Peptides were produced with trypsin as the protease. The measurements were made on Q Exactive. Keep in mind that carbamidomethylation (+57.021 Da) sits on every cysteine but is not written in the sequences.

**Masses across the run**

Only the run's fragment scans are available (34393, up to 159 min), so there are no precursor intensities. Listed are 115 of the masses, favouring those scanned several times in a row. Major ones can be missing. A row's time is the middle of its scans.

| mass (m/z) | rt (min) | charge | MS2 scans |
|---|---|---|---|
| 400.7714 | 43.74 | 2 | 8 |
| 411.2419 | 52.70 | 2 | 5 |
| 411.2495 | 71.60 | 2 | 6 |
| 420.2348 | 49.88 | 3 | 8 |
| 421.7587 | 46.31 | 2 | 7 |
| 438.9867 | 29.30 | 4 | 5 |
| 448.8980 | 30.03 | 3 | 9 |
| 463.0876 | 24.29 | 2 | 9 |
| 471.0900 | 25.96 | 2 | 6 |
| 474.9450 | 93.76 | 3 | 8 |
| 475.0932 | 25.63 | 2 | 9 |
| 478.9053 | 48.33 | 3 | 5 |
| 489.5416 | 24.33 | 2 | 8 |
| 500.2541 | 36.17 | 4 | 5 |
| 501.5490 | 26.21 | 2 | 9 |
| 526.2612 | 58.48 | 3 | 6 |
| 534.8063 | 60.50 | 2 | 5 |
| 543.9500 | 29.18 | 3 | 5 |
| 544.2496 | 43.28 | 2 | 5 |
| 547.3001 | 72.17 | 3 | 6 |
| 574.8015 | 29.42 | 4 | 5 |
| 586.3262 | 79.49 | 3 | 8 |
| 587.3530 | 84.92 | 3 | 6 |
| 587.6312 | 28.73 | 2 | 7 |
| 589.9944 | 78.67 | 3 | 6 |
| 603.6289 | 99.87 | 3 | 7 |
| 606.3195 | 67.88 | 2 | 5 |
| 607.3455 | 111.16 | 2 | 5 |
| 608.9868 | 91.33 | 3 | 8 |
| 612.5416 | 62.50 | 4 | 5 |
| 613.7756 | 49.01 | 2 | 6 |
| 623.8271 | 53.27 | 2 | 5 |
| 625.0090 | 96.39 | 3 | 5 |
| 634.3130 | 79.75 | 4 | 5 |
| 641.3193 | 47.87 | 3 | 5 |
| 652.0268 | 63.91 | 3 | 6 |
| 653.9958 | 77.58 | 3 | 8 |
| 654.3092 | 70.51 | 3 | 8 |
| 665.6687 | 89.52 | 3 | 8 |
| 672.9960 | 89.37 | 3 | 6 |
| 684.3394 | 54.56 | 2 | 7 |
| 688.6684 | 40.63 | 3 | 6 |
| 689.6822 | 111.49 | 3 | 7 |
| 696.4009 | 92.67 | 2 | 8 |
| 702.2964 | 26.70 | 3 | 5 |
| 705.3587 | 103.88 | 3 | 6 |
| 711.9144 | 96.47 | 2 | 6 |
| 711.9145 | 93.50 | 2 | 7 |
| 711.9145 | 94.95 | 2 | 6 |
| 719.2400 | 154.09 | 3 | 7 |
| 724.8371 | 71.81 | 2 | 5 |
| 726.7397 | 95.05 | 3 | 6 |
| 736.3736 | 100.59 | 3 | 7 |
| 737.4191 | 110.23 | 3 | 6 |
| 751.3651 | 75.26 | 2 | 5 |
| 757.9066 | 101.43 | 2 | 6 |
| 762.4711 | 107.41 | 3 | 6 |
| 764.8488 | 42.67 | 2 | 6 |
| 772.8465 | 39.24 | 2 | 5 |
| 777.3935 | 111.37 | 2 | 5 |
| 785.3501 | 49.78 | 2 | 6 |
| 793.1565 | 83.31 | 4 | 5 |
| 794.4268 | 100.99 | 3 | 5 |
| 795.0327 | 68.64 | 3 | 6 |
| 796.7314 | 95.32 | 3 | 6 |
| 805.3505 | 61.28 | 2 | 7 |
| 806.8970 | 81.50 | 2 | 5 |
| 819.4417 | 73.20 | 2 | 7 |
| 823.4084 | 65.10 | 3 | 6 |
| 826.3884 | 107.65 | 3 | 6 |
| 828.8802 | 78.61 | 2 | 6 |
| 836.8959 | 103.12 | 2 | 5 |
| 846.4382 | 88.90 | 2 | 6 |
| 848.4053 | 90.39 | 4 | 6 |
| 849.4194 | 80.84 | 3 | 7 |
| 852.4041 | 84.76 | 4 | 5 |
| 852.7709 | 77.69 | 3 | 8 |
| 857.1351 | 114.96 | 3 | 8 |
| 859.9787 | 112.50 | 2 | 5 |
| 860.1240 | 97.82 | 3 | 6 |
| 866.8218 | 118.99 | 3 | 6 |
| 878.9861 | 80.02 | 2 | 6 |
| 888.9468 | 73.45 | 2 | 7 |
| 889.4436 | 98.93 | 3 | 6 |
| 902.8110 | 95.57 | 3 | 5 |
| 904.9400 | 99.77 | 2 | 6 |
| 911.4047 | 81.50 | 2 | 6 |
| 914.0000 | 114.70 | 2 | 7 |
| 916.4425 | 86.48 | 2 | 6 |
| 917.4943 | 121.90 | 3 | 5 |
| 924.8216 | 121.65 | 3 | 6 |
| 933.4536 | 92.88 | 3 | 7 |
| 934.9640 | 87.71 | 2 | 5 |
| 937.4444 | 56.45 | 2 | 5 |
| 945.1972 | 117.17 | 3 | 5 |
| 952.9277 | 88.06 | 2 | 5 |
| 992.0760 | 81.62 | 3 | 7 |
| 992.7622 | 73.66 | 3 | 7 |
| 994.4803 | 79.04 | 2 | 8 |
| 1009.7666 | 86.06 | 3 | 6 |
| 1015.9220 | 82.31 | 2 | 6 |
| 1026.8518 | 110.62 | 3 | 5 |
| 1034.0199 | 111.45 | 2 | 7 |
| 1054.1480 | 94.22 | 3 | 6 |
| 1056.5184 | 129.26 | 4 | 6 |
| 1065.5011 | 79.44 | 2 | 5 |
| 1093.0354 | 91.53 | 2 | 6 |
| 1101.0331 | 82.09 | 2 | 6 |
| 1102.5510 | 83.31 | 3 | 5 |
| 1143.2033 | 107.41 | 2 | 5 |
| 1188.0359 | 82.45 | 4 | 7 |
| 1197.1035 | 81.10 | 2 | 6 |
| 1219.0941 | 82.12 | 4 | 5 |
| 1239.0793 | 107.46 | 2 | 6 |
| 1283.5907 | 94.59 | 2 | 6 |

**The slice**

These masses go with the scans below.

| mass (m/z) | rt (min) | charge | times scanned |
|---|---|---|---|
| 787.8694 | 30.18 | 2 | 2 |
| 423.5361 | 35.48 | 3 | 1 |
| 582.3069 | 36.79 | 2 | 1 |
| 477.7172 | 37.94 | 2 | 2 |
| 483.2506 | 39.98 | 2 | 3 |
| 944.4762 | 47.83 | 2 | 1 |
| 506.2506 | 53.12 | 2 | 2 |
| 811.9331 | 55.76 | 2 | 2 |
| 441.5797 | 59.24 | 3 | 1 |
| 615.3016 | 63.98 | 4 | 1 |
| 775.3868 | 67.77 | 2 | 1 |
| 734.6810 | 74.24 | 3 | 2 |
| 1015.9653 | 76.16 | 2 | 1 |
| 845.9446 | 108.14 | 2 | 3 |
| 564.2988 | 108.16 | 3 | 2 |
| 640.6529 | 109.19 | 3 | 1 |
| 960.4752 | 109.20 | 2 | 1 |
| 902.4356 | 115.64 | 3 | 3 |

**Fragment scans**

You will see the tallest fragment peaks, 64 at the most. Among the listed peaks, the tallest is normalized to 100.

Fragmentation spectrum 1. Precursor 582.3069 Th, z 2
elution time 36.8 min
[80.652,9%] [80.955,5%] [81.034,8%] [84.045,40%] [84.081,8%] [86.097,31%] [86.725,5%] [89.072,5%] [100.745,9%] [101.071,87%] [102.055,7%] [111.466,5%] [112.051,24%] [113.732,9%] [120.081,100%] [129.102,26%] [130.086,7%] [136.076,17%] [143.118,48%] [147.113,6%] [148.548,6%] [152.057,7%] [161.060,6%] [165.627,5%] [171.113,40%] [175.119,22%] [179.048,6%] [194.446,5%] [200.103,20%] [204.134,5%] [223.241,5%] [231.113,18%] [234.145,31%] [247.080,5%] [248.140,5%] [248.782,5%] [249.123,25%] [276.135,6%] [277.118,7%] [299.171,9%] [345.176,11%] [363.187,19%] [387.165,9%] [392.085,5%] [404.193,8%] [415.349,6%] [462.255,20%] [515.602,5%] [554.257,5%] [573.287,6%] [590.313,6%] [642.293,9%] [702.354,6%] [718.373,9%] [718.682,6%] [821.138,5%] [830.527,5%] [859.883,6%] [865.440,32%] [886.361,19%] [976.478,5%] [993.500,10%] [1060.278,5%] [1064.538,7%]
Ions assigned:
y1	147.113
y2	234.145
y3	363.187
y4	462.255
y5	590.313
y6	718.373
y7	865.440
y8	993.500
y9	1064.538
b2	171.113
b3	299.171
b6	702.354
y1-H2O	129.102
y1-NH3	130.086
y3-H2O	345.176
y5-NH3	573.287
y8-NH3	976.478
a2	143.118
internal-AQ	200.103
internal-QF-CO	248.140
internal-QF	276.135
internal-QFQ	404.193
Imm-E-H2O	84.045
Imm-K-NH3	84.081
Imm-Q	101.071
Imm-E	102.055
Imm-F	120.081
Shortlist:
1. VAQFQQVESK | 99%

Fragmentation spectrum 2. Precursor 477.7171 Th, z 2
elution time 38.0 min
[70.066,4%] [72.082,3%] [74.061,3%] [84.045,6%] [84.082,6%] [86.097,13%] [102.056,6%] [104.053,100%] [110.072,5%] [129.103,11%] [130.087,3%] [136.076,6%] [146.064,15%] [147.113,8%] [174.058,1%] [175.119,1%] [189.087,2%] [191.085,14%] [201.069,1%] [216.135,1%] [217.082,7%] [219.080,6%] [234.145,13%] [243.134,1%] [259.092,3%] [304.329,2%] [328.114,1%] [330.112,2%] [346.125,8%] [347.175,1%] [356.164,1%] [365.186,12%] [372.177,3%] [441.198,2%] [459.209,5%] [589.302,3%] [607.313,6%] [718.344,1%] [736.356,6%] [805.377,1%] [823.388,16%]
Ions assigned:
y1	147.113
y2	234.145
y3	365.186
y5	607.313
y6	736.356
y7	823.388
b2	219.080
y1-H2O	129.103
y1-NH3	130.087
y2-H2O	216.135
y3-H2O	347.175
y5-H2O	589.302
y6-H2O	718.344
y7-H2O	805.377
b2-H2O	201.069
b3-H2O	330.112
a2	191.085
internal-SE-CO	189.087
internal-SE	217.082
internal-EL	243.134
internal-EE	259.092
internal-SEE-H2O	328.114
internal-SEE	346.125
internal-EEL	372.177
internal-SEEL	459.209
Imm-E-H2O	84.045
Imm-K-NH3	84.082
Imm-L/I	86.097
Imm-E	102.056
Imm-M	104.053
Shortlist:
1. MSEELMSK | 99%

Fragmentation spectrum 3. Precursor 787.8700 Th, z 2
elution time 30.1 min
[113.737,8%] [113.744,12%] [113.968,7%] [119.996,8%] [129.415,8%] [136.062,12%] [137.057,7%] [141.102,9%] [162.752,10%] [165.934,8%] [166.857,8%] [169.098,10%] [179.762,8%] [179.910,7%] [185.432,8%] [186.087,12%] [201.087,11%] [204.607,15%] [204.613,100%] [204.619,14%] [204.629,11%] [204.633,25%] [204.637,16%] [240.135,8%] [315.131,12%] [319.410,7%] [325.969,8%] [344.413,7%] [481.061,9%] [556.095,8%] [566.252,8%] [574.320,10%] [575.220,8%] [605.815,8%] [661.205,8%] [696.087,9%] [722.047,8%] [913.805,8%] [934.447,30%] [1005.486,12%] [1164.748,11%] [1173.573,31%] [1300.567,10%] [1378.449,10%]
Ions assigned:
y5	574.320
y9	934.447
y10	1005.486
y12	1173.573
b3	186.087
b4	315.131
Shortlist:
1. GGAESPAAGSTDVQAEK | 90%

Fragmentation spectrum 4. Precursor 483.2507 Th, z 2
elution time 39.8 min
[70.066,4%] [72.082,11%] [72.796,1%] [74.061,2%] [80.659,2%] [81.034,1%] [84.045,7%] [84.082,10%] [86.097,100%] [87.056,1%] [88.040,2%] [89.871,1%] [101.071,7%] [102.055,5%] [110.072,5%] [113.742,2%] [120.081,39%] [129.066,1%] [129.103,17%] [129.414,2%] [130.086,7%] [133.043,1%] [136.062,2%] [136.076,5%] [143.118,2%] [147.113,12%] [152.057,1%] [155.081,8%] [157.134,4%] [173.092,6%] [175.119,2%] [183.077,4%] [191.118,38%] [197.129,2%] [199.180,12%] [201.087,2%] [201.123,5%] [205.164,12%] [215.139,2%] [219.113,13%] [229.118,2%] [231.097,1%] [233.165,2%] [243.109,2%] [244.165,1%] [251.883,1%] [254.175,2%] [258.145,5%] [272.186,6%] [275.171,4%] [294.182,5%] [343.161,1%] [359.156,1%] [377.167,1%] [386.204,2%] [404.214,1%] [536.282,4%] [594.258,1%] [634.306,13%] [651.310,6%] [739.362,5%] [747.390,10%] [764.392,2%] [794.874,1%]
Ions assigned:
y1	147.113
y2	275.171
y3	404.214
y5	634.306
y6	747.390
b2	219.113
y1-H2O	129.103
y1-NH3	130.086
y2-NH3	258.145
y3-H2O	386.204
a2	191.118
internal-LT-H2O	197.129
internal-LT	215.139
internal-TE	231.097
Imm-T	74.061
Imm-E-H2O	84.045
Imm-K-NH3	84.082
Imm-L/I	86.097
Imm-Q	101.071
Imm-E	102.055
Imm-F	120.081
Shortlist:
1. AFLTEEQK | 95%

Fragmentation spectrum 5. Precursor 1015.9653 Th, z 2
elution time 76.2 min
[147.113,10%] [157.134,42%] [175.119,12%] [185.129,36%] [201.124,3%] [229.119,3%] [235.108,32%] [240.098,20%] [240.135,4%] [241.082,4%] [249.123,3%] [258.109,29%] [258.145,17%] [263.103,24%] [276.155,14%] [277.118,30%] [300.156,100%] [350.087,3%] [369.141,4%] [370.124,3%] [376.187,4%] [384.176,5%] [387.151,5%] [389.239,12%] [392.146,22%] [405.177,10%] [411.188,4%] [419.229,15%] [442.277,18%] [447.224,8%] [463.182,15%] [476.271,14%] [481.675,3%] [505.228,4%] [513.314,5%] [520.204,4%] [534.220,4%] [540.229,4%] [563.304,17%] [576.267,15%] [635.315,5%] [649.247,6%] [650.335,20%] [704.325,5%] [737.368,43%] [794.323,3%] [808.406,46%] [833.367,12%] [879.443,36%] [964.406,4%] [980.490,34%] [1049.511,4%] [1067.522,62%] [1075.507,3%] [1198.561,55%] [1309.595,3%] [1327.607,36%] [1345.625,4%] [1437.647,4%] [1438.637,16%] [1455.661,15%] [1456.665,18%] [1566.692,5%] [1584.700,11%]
Ions assigned:
y1	147.113
y2	276.155
y3	389.239
y4	476.271
y5	563.304
y6	650.335
y7	737.368
y8	808.406
y9	879.443
y10	980.490
y11	1067.522
y12	1198.561
y13	1327.607
y14	1455.661
y15	1584.700
b2	185.129
b3	300.156
b4	447.224
b5	576.267
b6	704.325
b7	833.367
b8	964.406
y2-H2O	258.145
y11-H2O	1049.511
y13-H2O	1309.595
y14-H2O	1437.647
y14-NH3	1438.637
y15-H2O	1566.692
a2	157.134
a4	419.229
internal-SL	201.124
internal-LD	229.119
internal-DF-CO	235.108
internal-EQ-H2O	240.098
internal-FE-CO	249.123
internal-EQ	258.109
internal-DF	263.103
internal-FE	277.118
internal-EQE-H2O	369.141
internal-LDF	376.187
internal-EQE	387.151
internal-DFE	392.146
internal-FEQ	405.177
internal-LDFE	505.228
internal-DFEQ	520.204
internal-FEQE	534.220
y14 M+1	1456.665
Shortlist:
1. ALDFEQEMSTAASSSSLEK | 99%

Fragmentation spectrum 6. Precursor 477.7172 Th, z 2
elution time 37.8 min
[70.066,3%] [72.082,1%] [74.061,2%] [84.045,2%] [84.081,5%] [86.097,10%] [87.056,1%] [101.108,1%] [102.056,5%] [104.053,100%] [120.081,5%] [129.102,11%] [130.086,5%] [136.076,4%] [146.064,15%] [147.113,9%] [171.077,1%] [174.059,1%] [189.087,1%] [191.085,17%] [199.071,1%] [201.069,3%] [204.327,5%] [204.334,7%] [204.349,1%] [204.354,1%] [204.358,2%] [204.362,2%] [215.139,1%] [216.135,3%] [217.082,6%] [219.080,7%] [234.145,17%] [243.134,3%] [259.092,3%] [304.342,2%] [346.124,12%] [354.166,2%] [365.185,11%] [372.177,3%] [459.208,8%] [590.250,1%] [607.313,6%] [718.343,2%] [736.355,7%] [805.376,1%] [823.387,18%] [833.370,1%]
The same precursor as scan 2 and at about the same time. The peaks in common include that scan's b2, y1, y2, y3, y5, y6 and y7.
Ions assigned:
y1	147.113
y2	234.145
y3	365.185
y5	607.313
y6	736.355
y7	823.387
b2	219.080
b5	590.250
y1-H2O	129.102
y1-NH3	130.086
y2-H2O	216.135
y6-H2O	718.343
y7-H2O	805.376
b2-H2O	201.069
a2	191.085
internal-SE-CO	189.087
internal-SE-H2O	199.071
internal-EL-CO	215.139
internal-SE	217.082
internal-EL	243.134
internal-EE	259.092
internal-SEE	346.124
internal-EEL-H2O	354.166
internal-EEL	372.177
internal-SEEL	459.208
Imm-E-H2O	84.045
Imm-K-NH3	84.081
Imm-L/I	86.097
Imm-K	101.108
Imm-E	102.056
Imm-M	104.053
Shortlist:
1. MSEELMSK | 99%

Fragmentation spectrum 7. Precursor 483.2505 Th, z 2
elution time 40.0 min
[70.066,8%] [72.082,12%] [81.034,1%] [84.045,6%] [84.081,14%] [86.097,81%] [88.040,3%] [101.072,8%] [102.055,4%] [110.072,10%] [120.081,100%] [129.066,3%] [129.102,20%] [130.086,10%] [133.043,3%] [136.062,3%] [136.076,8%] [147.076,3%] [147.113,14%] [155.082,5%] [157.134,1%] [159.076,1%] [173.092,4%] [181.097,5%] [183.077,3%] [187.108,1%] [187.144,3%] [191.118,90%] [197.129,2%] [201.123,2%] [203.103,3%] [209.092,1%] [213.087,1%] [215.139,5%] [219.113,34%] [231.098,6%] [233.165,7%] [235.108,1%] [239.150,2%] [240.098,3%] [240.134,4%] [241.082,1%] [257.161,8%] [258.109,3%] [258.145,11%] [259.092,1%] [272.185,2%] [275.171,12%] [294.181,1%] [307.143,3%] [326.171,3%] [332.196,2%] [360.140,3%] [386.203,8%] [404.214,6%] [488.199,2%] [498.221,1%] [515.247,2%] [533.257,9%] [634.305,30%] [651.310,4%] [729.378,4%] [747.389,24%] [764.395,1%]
Same precursor as scan 4 and at about the same time. The peaks in common include scan 4's b2, y1, y2, y3, y5 and y6.
Ions assigned:
y1	147.113
y2	275.171
y3	404.214
y4	533.257
y5	634.305
y6	747.389
b2	219.113
b3	332.196
y1-H2O	129.102
y1-NH3	130.086
y2-H2O	257.161
y2-NH3	258.145
y3-H2O	386.203
y4-H2O	515.247
y6-H2O	729.378
a2	191.118
internal-LT-CO	187.144
internal-LT-H2O	197.129
internal-TE-CO	203.103
internal-TE-H2O	213.087
internal-LT	215.139
internal-TE	231.098
internal-EQ-H2O	240.098
internal-EE-H2O	241.082
internal-EQ	258.109
internal-EE	259.092
internal-TEE	360.140
internal-TEEQ	488.199
Imm-E-H2O	84.045
Imm-K-NH3	84.081
Imm-L/I	86.097
Imm-Q	101.072
Imm-E	102.055
Imm-F	120.081
Shortlist:
1. AFLTEEQK | 99%

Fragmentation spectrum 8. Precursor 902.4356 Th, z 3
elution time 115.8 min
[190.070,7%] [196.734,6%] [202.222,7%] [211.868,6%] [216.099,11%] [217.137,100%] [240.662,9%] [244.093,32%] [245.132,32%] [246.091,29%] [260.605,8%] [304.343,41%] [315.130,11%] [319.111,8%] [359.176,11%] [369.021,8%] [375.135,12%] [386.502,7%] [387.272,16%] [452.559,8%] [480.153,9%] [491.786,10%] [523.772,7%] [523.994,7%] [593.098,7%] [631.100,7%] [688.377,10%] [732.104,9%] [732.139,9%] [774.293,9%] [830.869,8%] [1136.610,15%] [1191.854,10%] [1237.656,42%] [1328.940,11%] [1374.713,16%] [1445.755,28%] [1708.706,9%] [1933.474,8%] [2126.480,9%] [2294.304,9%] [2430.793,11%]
Ions assigned:
y3	387.272
y5	688.377
y9	1136.610
y10	1237.656
y11	1374.713
y12	1445.755
b2	245.132
b3	359.176
a2	217.137
internal-NE-CO	216.099
internal-NE	244.093
internal-MN	246.091
internal-NEA	315.130
internal-MNE	375.135
Shortlist:
1. LMNEADETDAAVAHTFTSIWDVLR | 90%

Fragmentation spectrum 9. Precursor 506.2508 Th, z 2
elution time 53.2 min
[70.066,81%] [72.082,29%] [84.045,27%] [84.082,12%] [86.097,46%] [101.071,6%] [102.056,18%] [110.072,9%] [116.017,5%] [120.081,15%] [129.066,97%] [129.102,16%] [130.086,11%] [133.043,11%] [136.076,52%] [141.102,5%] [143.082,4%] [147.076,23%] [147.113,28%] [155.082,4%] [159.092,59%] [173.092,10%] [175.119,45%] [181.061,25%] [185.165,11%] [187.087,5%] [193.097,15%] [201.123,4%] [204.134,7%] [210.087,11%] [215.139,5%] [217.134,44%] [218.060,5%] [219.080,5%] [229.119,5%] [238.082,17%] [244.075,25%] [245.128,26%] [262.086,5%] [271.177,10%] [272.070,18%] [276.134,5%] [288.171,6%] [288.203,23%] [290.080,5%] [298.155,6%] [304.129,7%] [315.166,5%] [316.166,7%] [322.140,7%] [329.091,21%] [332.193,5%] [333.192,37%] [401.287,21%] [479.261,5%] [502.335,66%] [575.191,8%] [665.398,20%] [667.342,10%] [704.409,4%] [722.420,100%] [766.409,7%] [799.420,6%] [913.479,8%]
Ions assigned:
y1	175.119
y2	288.203
y3	401.287
y4	502.335
y5	665.398
y6	722.420
b2	290.080
y2-NH3	271.177
y6-H2O	704.409
b2-H2O	272.070
b3-H2O	329.091
a1	102.056
a2	262.086
internal-GYT-H2O	304.129
internal-GYT	322.140
Imm-E-H2O	84.045
Imm-L/I	86.097
Imm-C(cam)	133.043
Imm-Y	136.076
Shortlist:
1. ECGYTLLR | 99%

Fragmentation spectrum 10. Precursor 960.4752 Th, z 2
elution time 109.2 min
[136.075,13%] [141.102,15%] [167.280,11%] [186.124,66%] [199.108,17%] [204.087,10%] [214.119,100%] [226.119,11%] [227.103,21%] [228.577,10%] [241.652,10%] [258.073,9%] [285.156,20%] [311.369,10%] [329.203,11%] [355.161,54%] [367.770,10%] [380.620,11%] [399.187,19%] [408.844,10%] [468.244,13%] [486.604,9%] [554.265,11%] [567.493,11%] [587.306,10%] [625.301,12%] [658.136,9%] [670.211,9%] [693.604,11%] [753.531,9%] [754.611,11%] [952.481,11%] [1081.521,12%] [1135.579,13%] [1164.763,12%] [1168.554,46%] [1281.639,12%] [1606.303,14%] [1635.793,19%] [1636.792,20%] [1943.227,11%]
Ions assigned:
y4	554.265
y5	625.301
y8	952.481
y9	1081.521
y10	1168.554
y11	1281.639
y14	1635.793
b2	214.119
b3	285.156
a2	186.124
internal-PE-CO	199.108
internal-PE	227.103
internal-PEQ	355.161
internal-PEQL	468.244
y14 M+1	1636.792
Shortlist:
1. NVAPEQLSEVLDAMFEK | 99%

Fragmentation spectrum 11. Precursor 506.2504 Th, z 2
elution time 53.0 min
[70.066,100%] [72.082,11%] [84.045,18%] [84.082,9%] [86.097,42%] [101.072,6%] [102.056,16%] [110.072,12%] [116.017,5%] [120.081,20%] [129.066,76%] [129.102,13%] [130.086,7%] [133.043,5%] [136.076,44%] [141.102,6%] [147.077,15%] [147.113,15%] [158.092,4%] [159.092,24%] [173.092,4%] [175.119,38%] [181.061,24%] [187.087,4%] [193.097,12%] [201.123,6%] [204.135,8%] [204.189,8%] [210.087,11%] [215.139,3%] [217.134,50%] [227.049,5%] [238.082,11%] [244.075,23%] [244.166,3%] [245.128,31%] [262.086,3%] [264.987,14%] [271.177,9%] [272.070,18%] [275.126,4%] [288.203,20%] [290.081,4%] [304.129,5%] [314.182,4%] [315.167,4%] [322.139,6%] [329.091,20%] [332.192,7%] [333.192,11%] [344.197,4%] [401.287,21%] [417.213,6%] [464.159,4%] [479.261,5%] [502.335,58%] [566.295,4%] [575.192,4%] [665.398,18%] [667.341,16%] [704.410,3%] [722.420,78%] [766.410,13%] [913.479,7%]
The same precursor as scan 9 and at about the same time. The peaks in common include scan 9's b2, y1, y2, y3, y4, y5 and y6.
Ions assigned:
y1	175.119
y2	288.203
y3	401.287
y4	502.335
y5	665.398
y6	722.420
b2	290.081
y1-NH3	158.092
y2-NH3	271.177
y6-H2O	704.410
b2-H2O	272.070
b3-H2O	329.091
a1	102.056
a2	262.086
internal-GYT-H2O	304.129
internal-GYT	322.139
Imm-E-H2O	84.045
Imm-L/I	86.097
Imm-C(cam)	133.043
Imm-Y	136.076
Shortlist:
1. ECGYTLLR | 99%

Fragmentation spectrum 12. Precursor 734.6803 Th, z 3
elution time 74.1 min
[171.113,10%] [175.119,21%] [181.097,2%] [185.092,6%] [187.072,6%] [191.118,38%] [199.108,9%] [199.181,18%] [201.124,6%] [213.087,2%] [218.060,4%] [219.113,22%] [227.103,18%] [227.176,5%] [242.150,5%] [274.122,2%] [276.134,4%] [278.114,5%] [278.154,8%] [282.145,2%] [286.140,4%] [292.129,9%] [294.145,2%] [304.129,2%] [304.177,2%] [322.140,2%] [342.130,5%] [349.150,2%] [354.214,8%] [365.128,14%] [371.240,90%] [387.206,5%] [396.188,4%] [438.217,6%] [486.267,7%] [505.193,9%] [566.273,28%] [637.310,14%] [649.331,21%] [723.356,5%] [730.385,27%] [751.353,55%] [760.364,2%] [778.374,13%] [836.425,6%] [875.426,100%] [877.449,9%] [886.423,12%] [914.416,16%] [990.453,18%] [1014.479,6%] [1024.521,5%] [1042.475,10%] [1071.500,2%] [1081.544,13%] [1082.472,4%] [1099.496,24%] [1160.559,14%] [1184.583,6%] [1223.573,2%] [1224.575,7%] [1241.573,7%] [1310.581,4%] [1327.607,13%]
Ions assigned: no ion series assigned
Shortlist: none found

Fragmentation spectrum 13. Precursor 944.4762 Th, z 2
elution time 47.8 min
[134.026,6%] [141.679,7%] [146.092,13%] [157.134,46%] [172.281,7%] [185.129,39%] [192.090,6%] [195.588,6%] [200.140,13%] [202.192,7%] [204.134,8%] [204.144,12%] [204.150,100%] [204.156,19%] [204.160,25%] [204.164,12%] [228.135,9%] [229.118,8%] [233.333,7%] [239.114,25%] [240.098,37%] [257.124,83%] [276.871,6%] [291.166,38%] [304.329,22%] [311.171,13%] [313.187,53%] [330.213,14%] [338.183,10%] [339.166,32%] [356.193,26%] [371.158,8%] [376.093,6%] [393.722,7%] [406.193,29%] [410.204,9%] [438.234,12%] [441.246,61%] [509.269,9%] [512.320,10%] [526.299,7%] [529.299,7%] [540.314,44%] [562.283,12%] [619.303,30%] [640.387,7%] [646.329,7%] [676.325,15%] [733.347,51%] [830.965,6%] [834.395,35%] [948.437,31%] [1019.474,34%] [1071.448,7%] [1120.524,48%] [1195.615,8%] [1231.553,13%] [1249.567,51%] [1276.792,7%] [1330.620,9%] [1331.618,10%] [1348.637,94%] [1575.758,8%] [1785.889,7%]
Ions assigned:
y2	204.134
y3	291.166
y4	406.193
y6	562.283
y7	619.303
y8	676.325
y9	733.347
y10	834.395
y11	948.437
y12	1019.474
y13	1120.524
y14	1249.567
y15	1348.637
y17	1575.758
b2	185.129
b3	313.187
b4	441.246
b5	540.314
y14-H2O	1231.553
y15-H2O	1330.620
y15-NH3	1331.618
a2	157.134
a5	512.320
internal-QV-CO	200.140
internal-QV	228.135
internal-VE	229.118
internal-QQ	257.124
internal-QQV	356.193
Shortlist:
1. AIQQVVETANTGGGGVDSGK | 99%

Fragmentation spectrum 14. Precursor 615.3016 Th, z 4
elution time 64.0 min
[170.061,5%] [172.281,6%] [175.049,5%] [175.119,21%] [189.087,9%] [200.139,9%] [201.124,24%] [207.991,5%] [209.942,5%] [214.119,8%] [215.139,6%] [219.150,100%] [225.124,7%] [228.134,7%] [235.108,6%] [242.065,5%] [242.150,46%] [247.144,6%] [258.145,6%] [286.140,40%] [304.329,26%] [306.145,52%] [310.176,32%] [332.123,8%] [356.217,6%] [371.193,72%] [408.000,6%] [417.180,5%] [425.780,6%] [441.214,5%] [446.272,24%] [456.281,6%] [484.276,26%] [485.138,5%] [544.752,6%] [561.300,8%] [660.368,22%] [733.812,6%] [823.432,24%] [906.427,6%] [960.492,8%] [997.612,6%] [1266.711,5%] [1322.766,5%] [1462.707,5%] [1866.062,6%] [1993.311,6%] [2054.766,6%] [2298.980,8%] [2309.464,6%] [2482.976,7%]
Ions assigned:
y1	175.119
y4	446.272
y5	561.300
y6	660.368
y7	823.432
y8	960.492
b2	247.144
a2	219.150
internal-DGL	286.140
internal-DGLM	417.180
Shortlist:
1. FVDGLMIHSGEPTNHYVDTAVR | 90%

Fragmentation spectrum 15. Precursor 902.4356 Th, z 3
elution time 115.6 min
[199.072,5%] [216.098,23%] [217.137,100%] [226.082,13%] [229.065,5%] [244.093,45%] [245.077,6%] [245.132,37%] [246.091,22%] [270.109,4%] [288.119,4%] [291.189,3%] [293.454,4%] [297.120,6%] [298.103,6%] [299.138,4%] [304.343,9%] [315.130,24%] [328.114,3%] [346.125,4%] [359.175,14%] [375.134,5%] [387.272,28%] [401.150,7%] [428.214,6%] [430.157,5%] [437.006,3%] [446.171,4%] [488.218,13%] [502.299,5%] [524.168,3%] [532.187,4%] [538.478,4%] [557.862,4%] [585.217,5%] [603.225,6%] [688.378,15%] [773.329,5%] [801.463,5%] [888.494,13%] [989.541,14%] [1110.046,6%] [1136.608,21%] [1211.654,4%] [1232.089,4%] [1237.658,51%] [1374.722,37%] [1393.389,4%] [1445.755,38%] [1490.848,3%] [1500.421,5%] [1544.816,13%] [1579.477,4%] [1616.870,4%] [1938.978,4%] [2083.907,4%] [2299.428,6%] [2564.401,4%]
Same precursor as scan 8 and at about the same time. The peaks in common include scan 8's b2, b3, y3, y5, y9, y10, y11 and y12.
Ions assigned:
y3	387.272
y4	502.299
y5	688.378
y6	801.463
y7	888.494
y8	989.541
y9	1136.608
y10	1237.658
y11	1374.722
y12	1445.755
y13	1544.816
b2	245.132
b3	359.175
b4	488.218
a2	217.137
internal-NE-CO	216.098
internal-NE-H2O	226.082
internal-NE	244.093
internal-DE	245.077
internal-MN	246.091
internal-TDA-H2O	270.109
internal-TDA	288.119
internal-NEA-H2O	297.120
internal-NEA	315.130
internal-DET-H2O	328.114
internal-DET	346.125
internal-MNE	375.134
internal-NEAD	430.157
internal-MNEA	446.171
Shortlist:
1. LMNEADETDAAVAHTFTSIWDVLR | 99%

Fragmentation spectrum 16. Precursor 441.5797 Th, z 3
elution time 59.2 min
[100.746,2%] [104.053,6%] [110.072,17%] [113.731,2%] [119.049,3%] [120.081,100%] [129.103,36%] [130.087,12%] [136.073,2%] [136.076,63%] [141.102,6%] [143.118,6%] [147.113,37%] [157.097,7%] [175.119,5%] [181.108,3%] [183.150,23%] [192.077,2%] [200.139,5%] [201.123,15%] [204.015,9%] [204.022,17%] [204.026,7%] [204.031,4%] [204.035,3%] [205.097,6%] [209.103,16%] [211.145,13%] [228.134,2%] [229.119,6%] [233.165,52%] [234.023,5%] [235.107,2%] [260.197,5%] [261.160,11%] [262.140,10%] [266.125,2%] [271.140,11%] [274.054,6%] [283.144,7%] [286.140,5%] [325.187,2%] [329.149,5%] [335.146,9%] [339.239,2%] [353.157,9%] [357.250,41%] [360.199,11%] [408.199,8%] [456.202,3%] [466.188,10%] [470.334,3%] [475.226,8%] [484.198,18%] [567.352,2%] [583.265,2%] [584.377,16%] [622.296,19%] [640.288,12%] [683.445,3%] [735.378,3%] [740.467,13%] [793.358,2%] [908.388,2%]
Ions assigned:
y1	147.113
y2	260.197
y3	357.250
y4	470.334
y5	584.377
y6	683.445
y7	740.467
b2	209.103
b3	266.125
b4	353.157
b5	484.198
b6	583.265
b7	640.288
y1-H2O	129.103
y1-NH3	130.087
y3-H2O	339.239
y5-NH3	567.352
b4-H2O	335.146
b5-H2O	466.188
a2	181.108
a5	456.202
internal-GVN	271.140
internal-NLP	325.187
Imm-M	104.053
Imm-H	110.072
Shortlist:
1. AHGSMVGVNLPIK | 99%

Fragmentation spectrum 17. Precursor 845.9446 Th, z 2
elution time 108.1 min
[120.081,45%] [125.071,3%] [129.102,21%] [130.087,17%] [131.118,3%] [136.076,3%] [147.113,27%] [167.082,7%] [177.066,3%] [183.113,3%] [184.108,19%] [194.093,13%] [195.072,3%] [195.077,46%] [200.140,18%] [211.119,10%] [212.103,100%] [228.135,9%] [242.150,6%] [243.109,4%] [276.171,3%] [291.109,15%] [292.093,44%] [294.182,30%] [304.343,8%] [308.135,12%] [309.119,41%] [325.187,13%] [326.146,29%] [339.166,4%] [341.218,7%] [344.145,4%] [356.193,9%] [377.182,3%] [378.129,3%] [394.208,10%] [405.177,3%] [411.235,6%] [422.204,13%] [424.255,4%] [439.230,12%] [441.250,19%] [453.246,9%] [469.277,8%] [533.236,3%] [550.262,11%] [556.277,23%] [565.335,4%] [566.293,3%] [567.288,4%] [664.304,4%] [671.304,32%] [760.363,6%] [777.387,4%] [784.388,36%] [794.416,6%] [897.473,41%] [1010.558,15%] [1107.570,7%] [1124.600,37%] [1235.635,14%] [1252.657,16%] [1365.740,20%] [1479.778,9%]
Ions assigned:
y1	147.113
y2	294.182
y3	441.250
y4	556.277
y5	671.304
y6	784.388
y7	897.473
y8	1010.558
y9	1124.600
y10	1252.657
y11	1365.740
y12	1479.778
b2	212.103
b3	326.146
b4	439.230
b5	567.288
b7	794.416
y1-H2O	129.102
y1-NH3	130.087
y2-H2O	276.171
y9-NH3	1107.570
y10-NH3	1235.635
b2-H2O	194.093
b2-NH3	195.077
b3-H2O	308.135
b3-NH3	309.119
b4-NH3	422.204
b5-NH3	550.262
b6-NH3	664.304
b7-NH3	777.387
a2	184.108
a4	411.235
internal-NL-CO	200.140
internal-NL	228.135
internal-LQ	242.150
internal-QN	243.109
internal-PNL	325.187
internal-NLL	341.218
internal-LDD	344.145
internal-NLQ	356.193
internal-DDF	378.129
internal-PNLQ	453.246
internal-LQNL	469.277
Imm-F	120.081
Shortlist:
1. NPNLQNLLLDDFFK | 99%

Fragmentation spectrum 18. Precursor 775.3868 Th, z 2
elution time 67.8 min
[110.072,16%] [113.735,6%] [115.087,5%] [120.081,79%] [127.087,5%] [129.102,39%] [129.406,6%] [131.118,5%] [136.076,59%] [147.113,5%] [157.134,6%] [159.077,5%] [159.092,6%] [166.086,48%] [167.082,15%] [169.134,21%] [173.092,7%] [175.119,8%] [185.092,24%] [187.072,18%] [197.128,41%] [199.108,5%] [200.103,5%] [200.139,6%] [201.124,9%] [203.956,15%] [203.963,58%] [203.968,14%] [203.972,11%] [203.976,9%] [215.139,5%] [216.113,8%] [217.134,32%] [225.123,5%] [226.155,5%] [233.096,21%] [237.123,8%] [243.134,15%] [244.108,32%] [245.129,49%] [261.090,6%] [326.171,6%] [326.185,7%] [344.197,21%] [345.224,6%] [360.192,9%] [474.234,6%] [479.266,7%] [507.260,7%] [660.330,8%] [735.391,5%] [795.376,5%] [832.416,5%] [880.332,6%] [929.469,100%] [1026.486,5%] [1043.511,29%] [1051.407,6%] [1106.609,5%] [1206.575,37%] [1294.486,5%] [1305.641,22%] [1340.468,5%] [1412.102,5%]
Ions assigned:
y1	175.119
y3	345.224
y6	660.330
y8	832.416
y9	929.469
y10	1043.511
y11	1206.575
y12	1305.641
b2	245.129
b3	344.197
b4	507.260
y10-NH3	1026.486
b3-H2O	326.185
a2	217.134
a4	479.266
internal-TG	159.077
internal-PV-CO	169.134
internal-AT	173.092
internal-GE	187.072
internal-PV	197.128
internal-EI-CO	215.139
internal-EI-H2O	225.123
internal-EI	243.134
internal-PVY	360.192
internal-PVYN	474.234
Imm-F	120.081
Imm-Y	136.076
Shortlist:
1. FPVYNPATGEEIGR | 99%

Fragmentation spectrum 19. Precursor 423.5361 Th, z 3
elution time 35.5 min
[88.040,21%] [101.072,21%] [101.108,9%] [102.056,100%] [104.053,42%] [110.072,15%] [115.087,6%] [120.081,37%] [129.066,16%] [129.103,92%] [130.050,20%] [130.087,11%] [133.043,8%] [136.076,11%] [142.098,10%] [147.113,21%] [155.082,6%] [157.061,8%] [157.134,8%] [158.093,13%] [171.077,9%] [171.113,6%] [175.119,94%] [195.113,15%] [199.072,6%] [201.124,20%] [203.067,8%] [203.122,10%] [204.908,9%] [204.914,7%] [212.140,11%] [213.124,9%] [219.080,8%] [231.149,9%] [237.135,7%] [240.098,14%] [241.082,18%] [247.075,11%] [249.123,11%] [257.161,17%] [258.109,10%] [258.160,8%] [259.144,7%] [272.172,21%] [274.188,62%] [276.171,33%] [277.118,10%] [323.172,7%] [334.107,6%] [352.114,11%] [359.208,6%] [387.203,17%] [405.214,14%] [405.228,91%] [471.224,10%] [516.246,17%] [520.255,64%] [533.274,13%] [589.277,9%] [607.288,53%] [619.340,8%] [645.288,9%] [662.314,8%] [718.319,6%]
Ions assigned:
y1	175.119
y2	274.188
y3	405.228
y4	520.255
y5	607.288
b2	276.171
b3	405.214
b4	533.274
b5	662.314
y1-NH3	158.093
y2-NH3	257.161
y5-H2O	589.277
y6-H2O	718.319
b2-H2O	258.160
b2-NH3	259.144
b3-H2O	387.203
b4-NH3	516.246
b5-NH3	645.288
a1	101.108
internal-SD	203.067
internal-DM-CO	219.080
internal-EQ-H2O	240.098
internal-DM	247.075
internal-FE-CO	249.123
internal-EQ	258.109
internal-FE	277.118
internal-SDM	334.107
Imm-D	88.040
Imm-Q	101.072
Imm-E	102.056
Imm-M	104.053
Imm-F	120.081
Shortlist:
1. KFEQESDMVR | 99%

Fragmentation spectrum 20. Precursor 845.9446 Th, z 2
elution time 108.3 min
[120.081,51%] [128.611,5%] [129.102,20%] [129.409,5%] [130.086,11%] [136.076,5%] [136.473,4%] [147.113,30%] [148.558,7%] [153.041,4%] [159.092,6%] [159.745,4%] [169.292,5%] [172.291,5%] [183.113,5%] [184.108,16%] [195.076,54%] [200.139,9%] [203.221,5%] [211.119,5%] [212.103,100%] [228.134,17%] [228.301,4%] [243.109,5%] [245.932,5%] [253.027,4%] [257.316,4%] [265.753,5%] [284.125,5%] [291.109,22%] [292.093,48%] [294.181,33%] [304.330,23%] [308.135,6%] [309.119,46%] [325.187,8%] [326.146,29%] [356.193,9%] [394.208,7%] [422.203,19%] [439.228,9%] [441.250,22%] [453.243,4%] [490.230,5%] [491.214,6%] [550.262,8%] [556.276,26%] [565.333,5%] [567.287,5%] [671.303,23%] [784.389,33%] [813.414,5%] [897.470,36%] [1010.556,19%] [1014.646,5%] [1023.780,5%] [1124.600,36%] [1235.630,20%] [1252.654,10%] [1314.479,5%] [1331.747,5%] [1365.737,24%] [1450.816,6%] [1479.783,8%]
Same precursor as scan 17 and at about the same time. Shared peaks include that scan's y5, y6, y7, y8, y9, y10, y11 and y12.
Ions assigned:
y1	147.113
y2	294.181
y3	441.250
y4	556.276
y5	671.303
y6	784.389
y7	897.470
y8	1010.556
y9	1124.600
y10	1252.654
y11	1365.737
y12	1479.783
b2	212.103
b3	326.146
b4	439.228
b5	567.287
y1-H2O	129.102
y1-NH3	130.086
y10-NH3	1235.630
b2-NH3	195.076
b3-H2O	308.135
b3-NH3	309.119
b4-NH3	422.203
b5-NH3	550.262
a2	184.108
internal-NL-CO	200.139
internal-NL	228.134
internal-QN	243.109
internal-PNL	325.187
internal-NLQ	356.193
internal-PNLQ	453.243
internal-LDDF	491.214
Imm-F	120.081
Shortlist:
1. NPNLQNLLLDDFFK | 99%

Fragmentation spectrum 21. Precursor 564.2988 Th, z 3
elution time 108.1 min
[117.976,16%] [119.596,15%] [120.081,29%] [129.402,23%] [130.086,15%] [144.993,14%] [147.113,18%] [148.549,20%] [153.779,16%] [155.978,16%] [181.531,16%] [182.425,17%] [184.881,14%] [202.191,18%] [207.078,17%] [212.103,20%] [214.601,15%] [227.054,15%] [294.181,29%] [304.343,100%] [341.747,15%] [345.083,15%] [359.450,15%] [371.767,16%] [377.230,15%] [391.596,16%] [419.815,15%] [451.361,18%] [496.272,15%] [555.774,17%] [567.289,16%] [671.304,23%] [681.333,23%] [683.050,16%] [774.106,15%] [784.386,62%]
The same neutral mass as scan 17, at another charge and at about the same time. Recurring here: that scan's b2, b5, y1, y2, y5 and y6.
Ions assigned:
y1	147.113
y2	294.181
y5	671.304
y6	784.386
b2	212.103
b5	567.289
b6	681.333
y1-NH3	130.086
Imm-F	120.081
Shortlist:
1. NPNLQNLLLDDFFK | 99%

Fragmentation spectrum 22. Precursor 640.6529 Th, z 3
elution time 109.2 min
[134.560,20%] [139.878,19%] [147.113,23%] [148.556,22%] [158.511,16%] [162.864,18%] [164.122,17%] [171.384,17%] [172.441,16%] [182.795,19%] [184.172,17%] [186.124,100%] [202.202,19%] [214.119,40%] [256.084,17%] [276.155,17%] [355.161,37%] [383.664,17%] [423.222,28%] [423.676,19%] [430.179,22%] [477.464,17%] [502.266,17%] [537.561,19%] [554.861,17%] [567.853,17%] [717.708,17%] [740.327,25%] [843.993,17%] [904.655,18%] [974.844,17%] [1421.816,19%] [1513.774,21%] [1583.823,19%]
Ions assigned:
y1	147.113
y2	276.155
y3	423.222
y6	740.327
b2	214.119
a2	186.124
internal-PEQ	355.161
Shortlist:
1. NVAPEQLSEVLDAMFEK | 90%

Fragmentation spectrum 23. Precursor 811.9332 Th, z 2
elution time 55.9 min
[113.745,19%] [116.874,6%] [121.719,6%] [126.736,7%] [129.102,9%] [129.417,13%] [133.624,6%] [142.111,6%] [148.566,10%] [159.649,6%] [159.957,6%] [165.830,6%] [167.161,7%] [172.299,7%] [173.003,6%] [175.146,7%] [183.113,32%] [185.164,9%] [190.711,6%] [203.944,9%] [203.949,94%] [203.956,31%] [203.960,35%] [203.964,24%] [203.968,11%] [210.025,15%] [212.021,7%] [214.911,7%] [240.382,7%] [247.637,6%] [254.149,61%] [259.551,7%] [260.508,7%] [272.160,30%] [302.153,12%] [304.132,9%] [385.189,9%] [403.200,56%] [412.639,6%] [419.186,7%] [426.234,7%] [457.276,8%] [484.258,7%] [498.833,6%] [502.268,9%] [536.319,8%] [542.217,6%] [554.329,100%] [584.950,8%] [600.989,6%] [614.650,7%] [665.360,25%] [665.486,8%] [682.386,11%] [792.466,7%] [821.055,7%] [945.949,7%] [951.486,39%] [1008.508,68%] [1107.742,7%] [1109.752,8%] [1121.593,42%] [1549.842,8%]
Ions assigned:
y5	457.276
y6	554.329
y7	682.386
y10	951.486
y11	1008.508
y12	1121.593
b3	272.160
b4	403.200
b5	502.268
y1-H2O	129.102
y7-NH3	665.360
b2-H2O	183.113
b3-H2O	254.149
b4-H2O	385.189
b5-H2O	484.258
internal-AMV	302.153
internal-TAM	304.132
Shortlist:
1. VTAMVLGPGDQPPAAAK | 99%

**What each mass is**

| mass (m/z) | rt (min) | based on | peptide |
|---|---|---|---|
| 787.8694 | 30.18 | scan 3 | GGAESPAAGSTDVQAEK |
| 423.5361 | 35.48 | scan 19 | KFEQESDMVR |
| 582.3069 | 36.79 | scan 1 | VAQFQQVESK |
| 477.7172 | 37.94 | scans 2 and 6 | MSEELMSK |
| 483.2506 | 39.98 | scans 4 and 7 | AFLTEEQK |
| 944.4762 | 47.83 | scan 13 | AIQQVVETANTGGGGVDSGK |
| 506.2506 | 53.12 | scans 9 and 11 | ECGYTLLR |
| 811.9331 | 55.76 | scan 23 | VTAMVLGPGDQPPAAAK |
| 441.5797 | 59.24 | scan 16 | AHGSMVGVNLPIK |
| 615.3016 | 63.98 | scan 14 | FVDGLMIHSGEPTNHYVDTAVR |
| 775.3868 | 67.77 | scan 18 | FPVYNPATGEEIGR |
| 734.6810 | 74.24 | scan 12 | unlabelled |
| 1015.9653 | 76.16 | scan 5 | ALDFEQEMSTAASSSSLEK |
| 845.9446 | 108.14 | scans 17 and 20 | NPNLQNLLLDDFFK |
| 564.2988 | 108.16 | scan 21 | NPNLQNLLLDDFFK |
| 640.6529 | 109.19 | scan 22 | NVAPEQLSEVLDAMFEK |
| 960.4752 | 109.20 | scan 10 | NVAPEQLSEVLDAMFEK |
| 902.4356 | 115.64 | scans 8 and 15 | LMNEADETDAAVAHTFTSIWDVLR |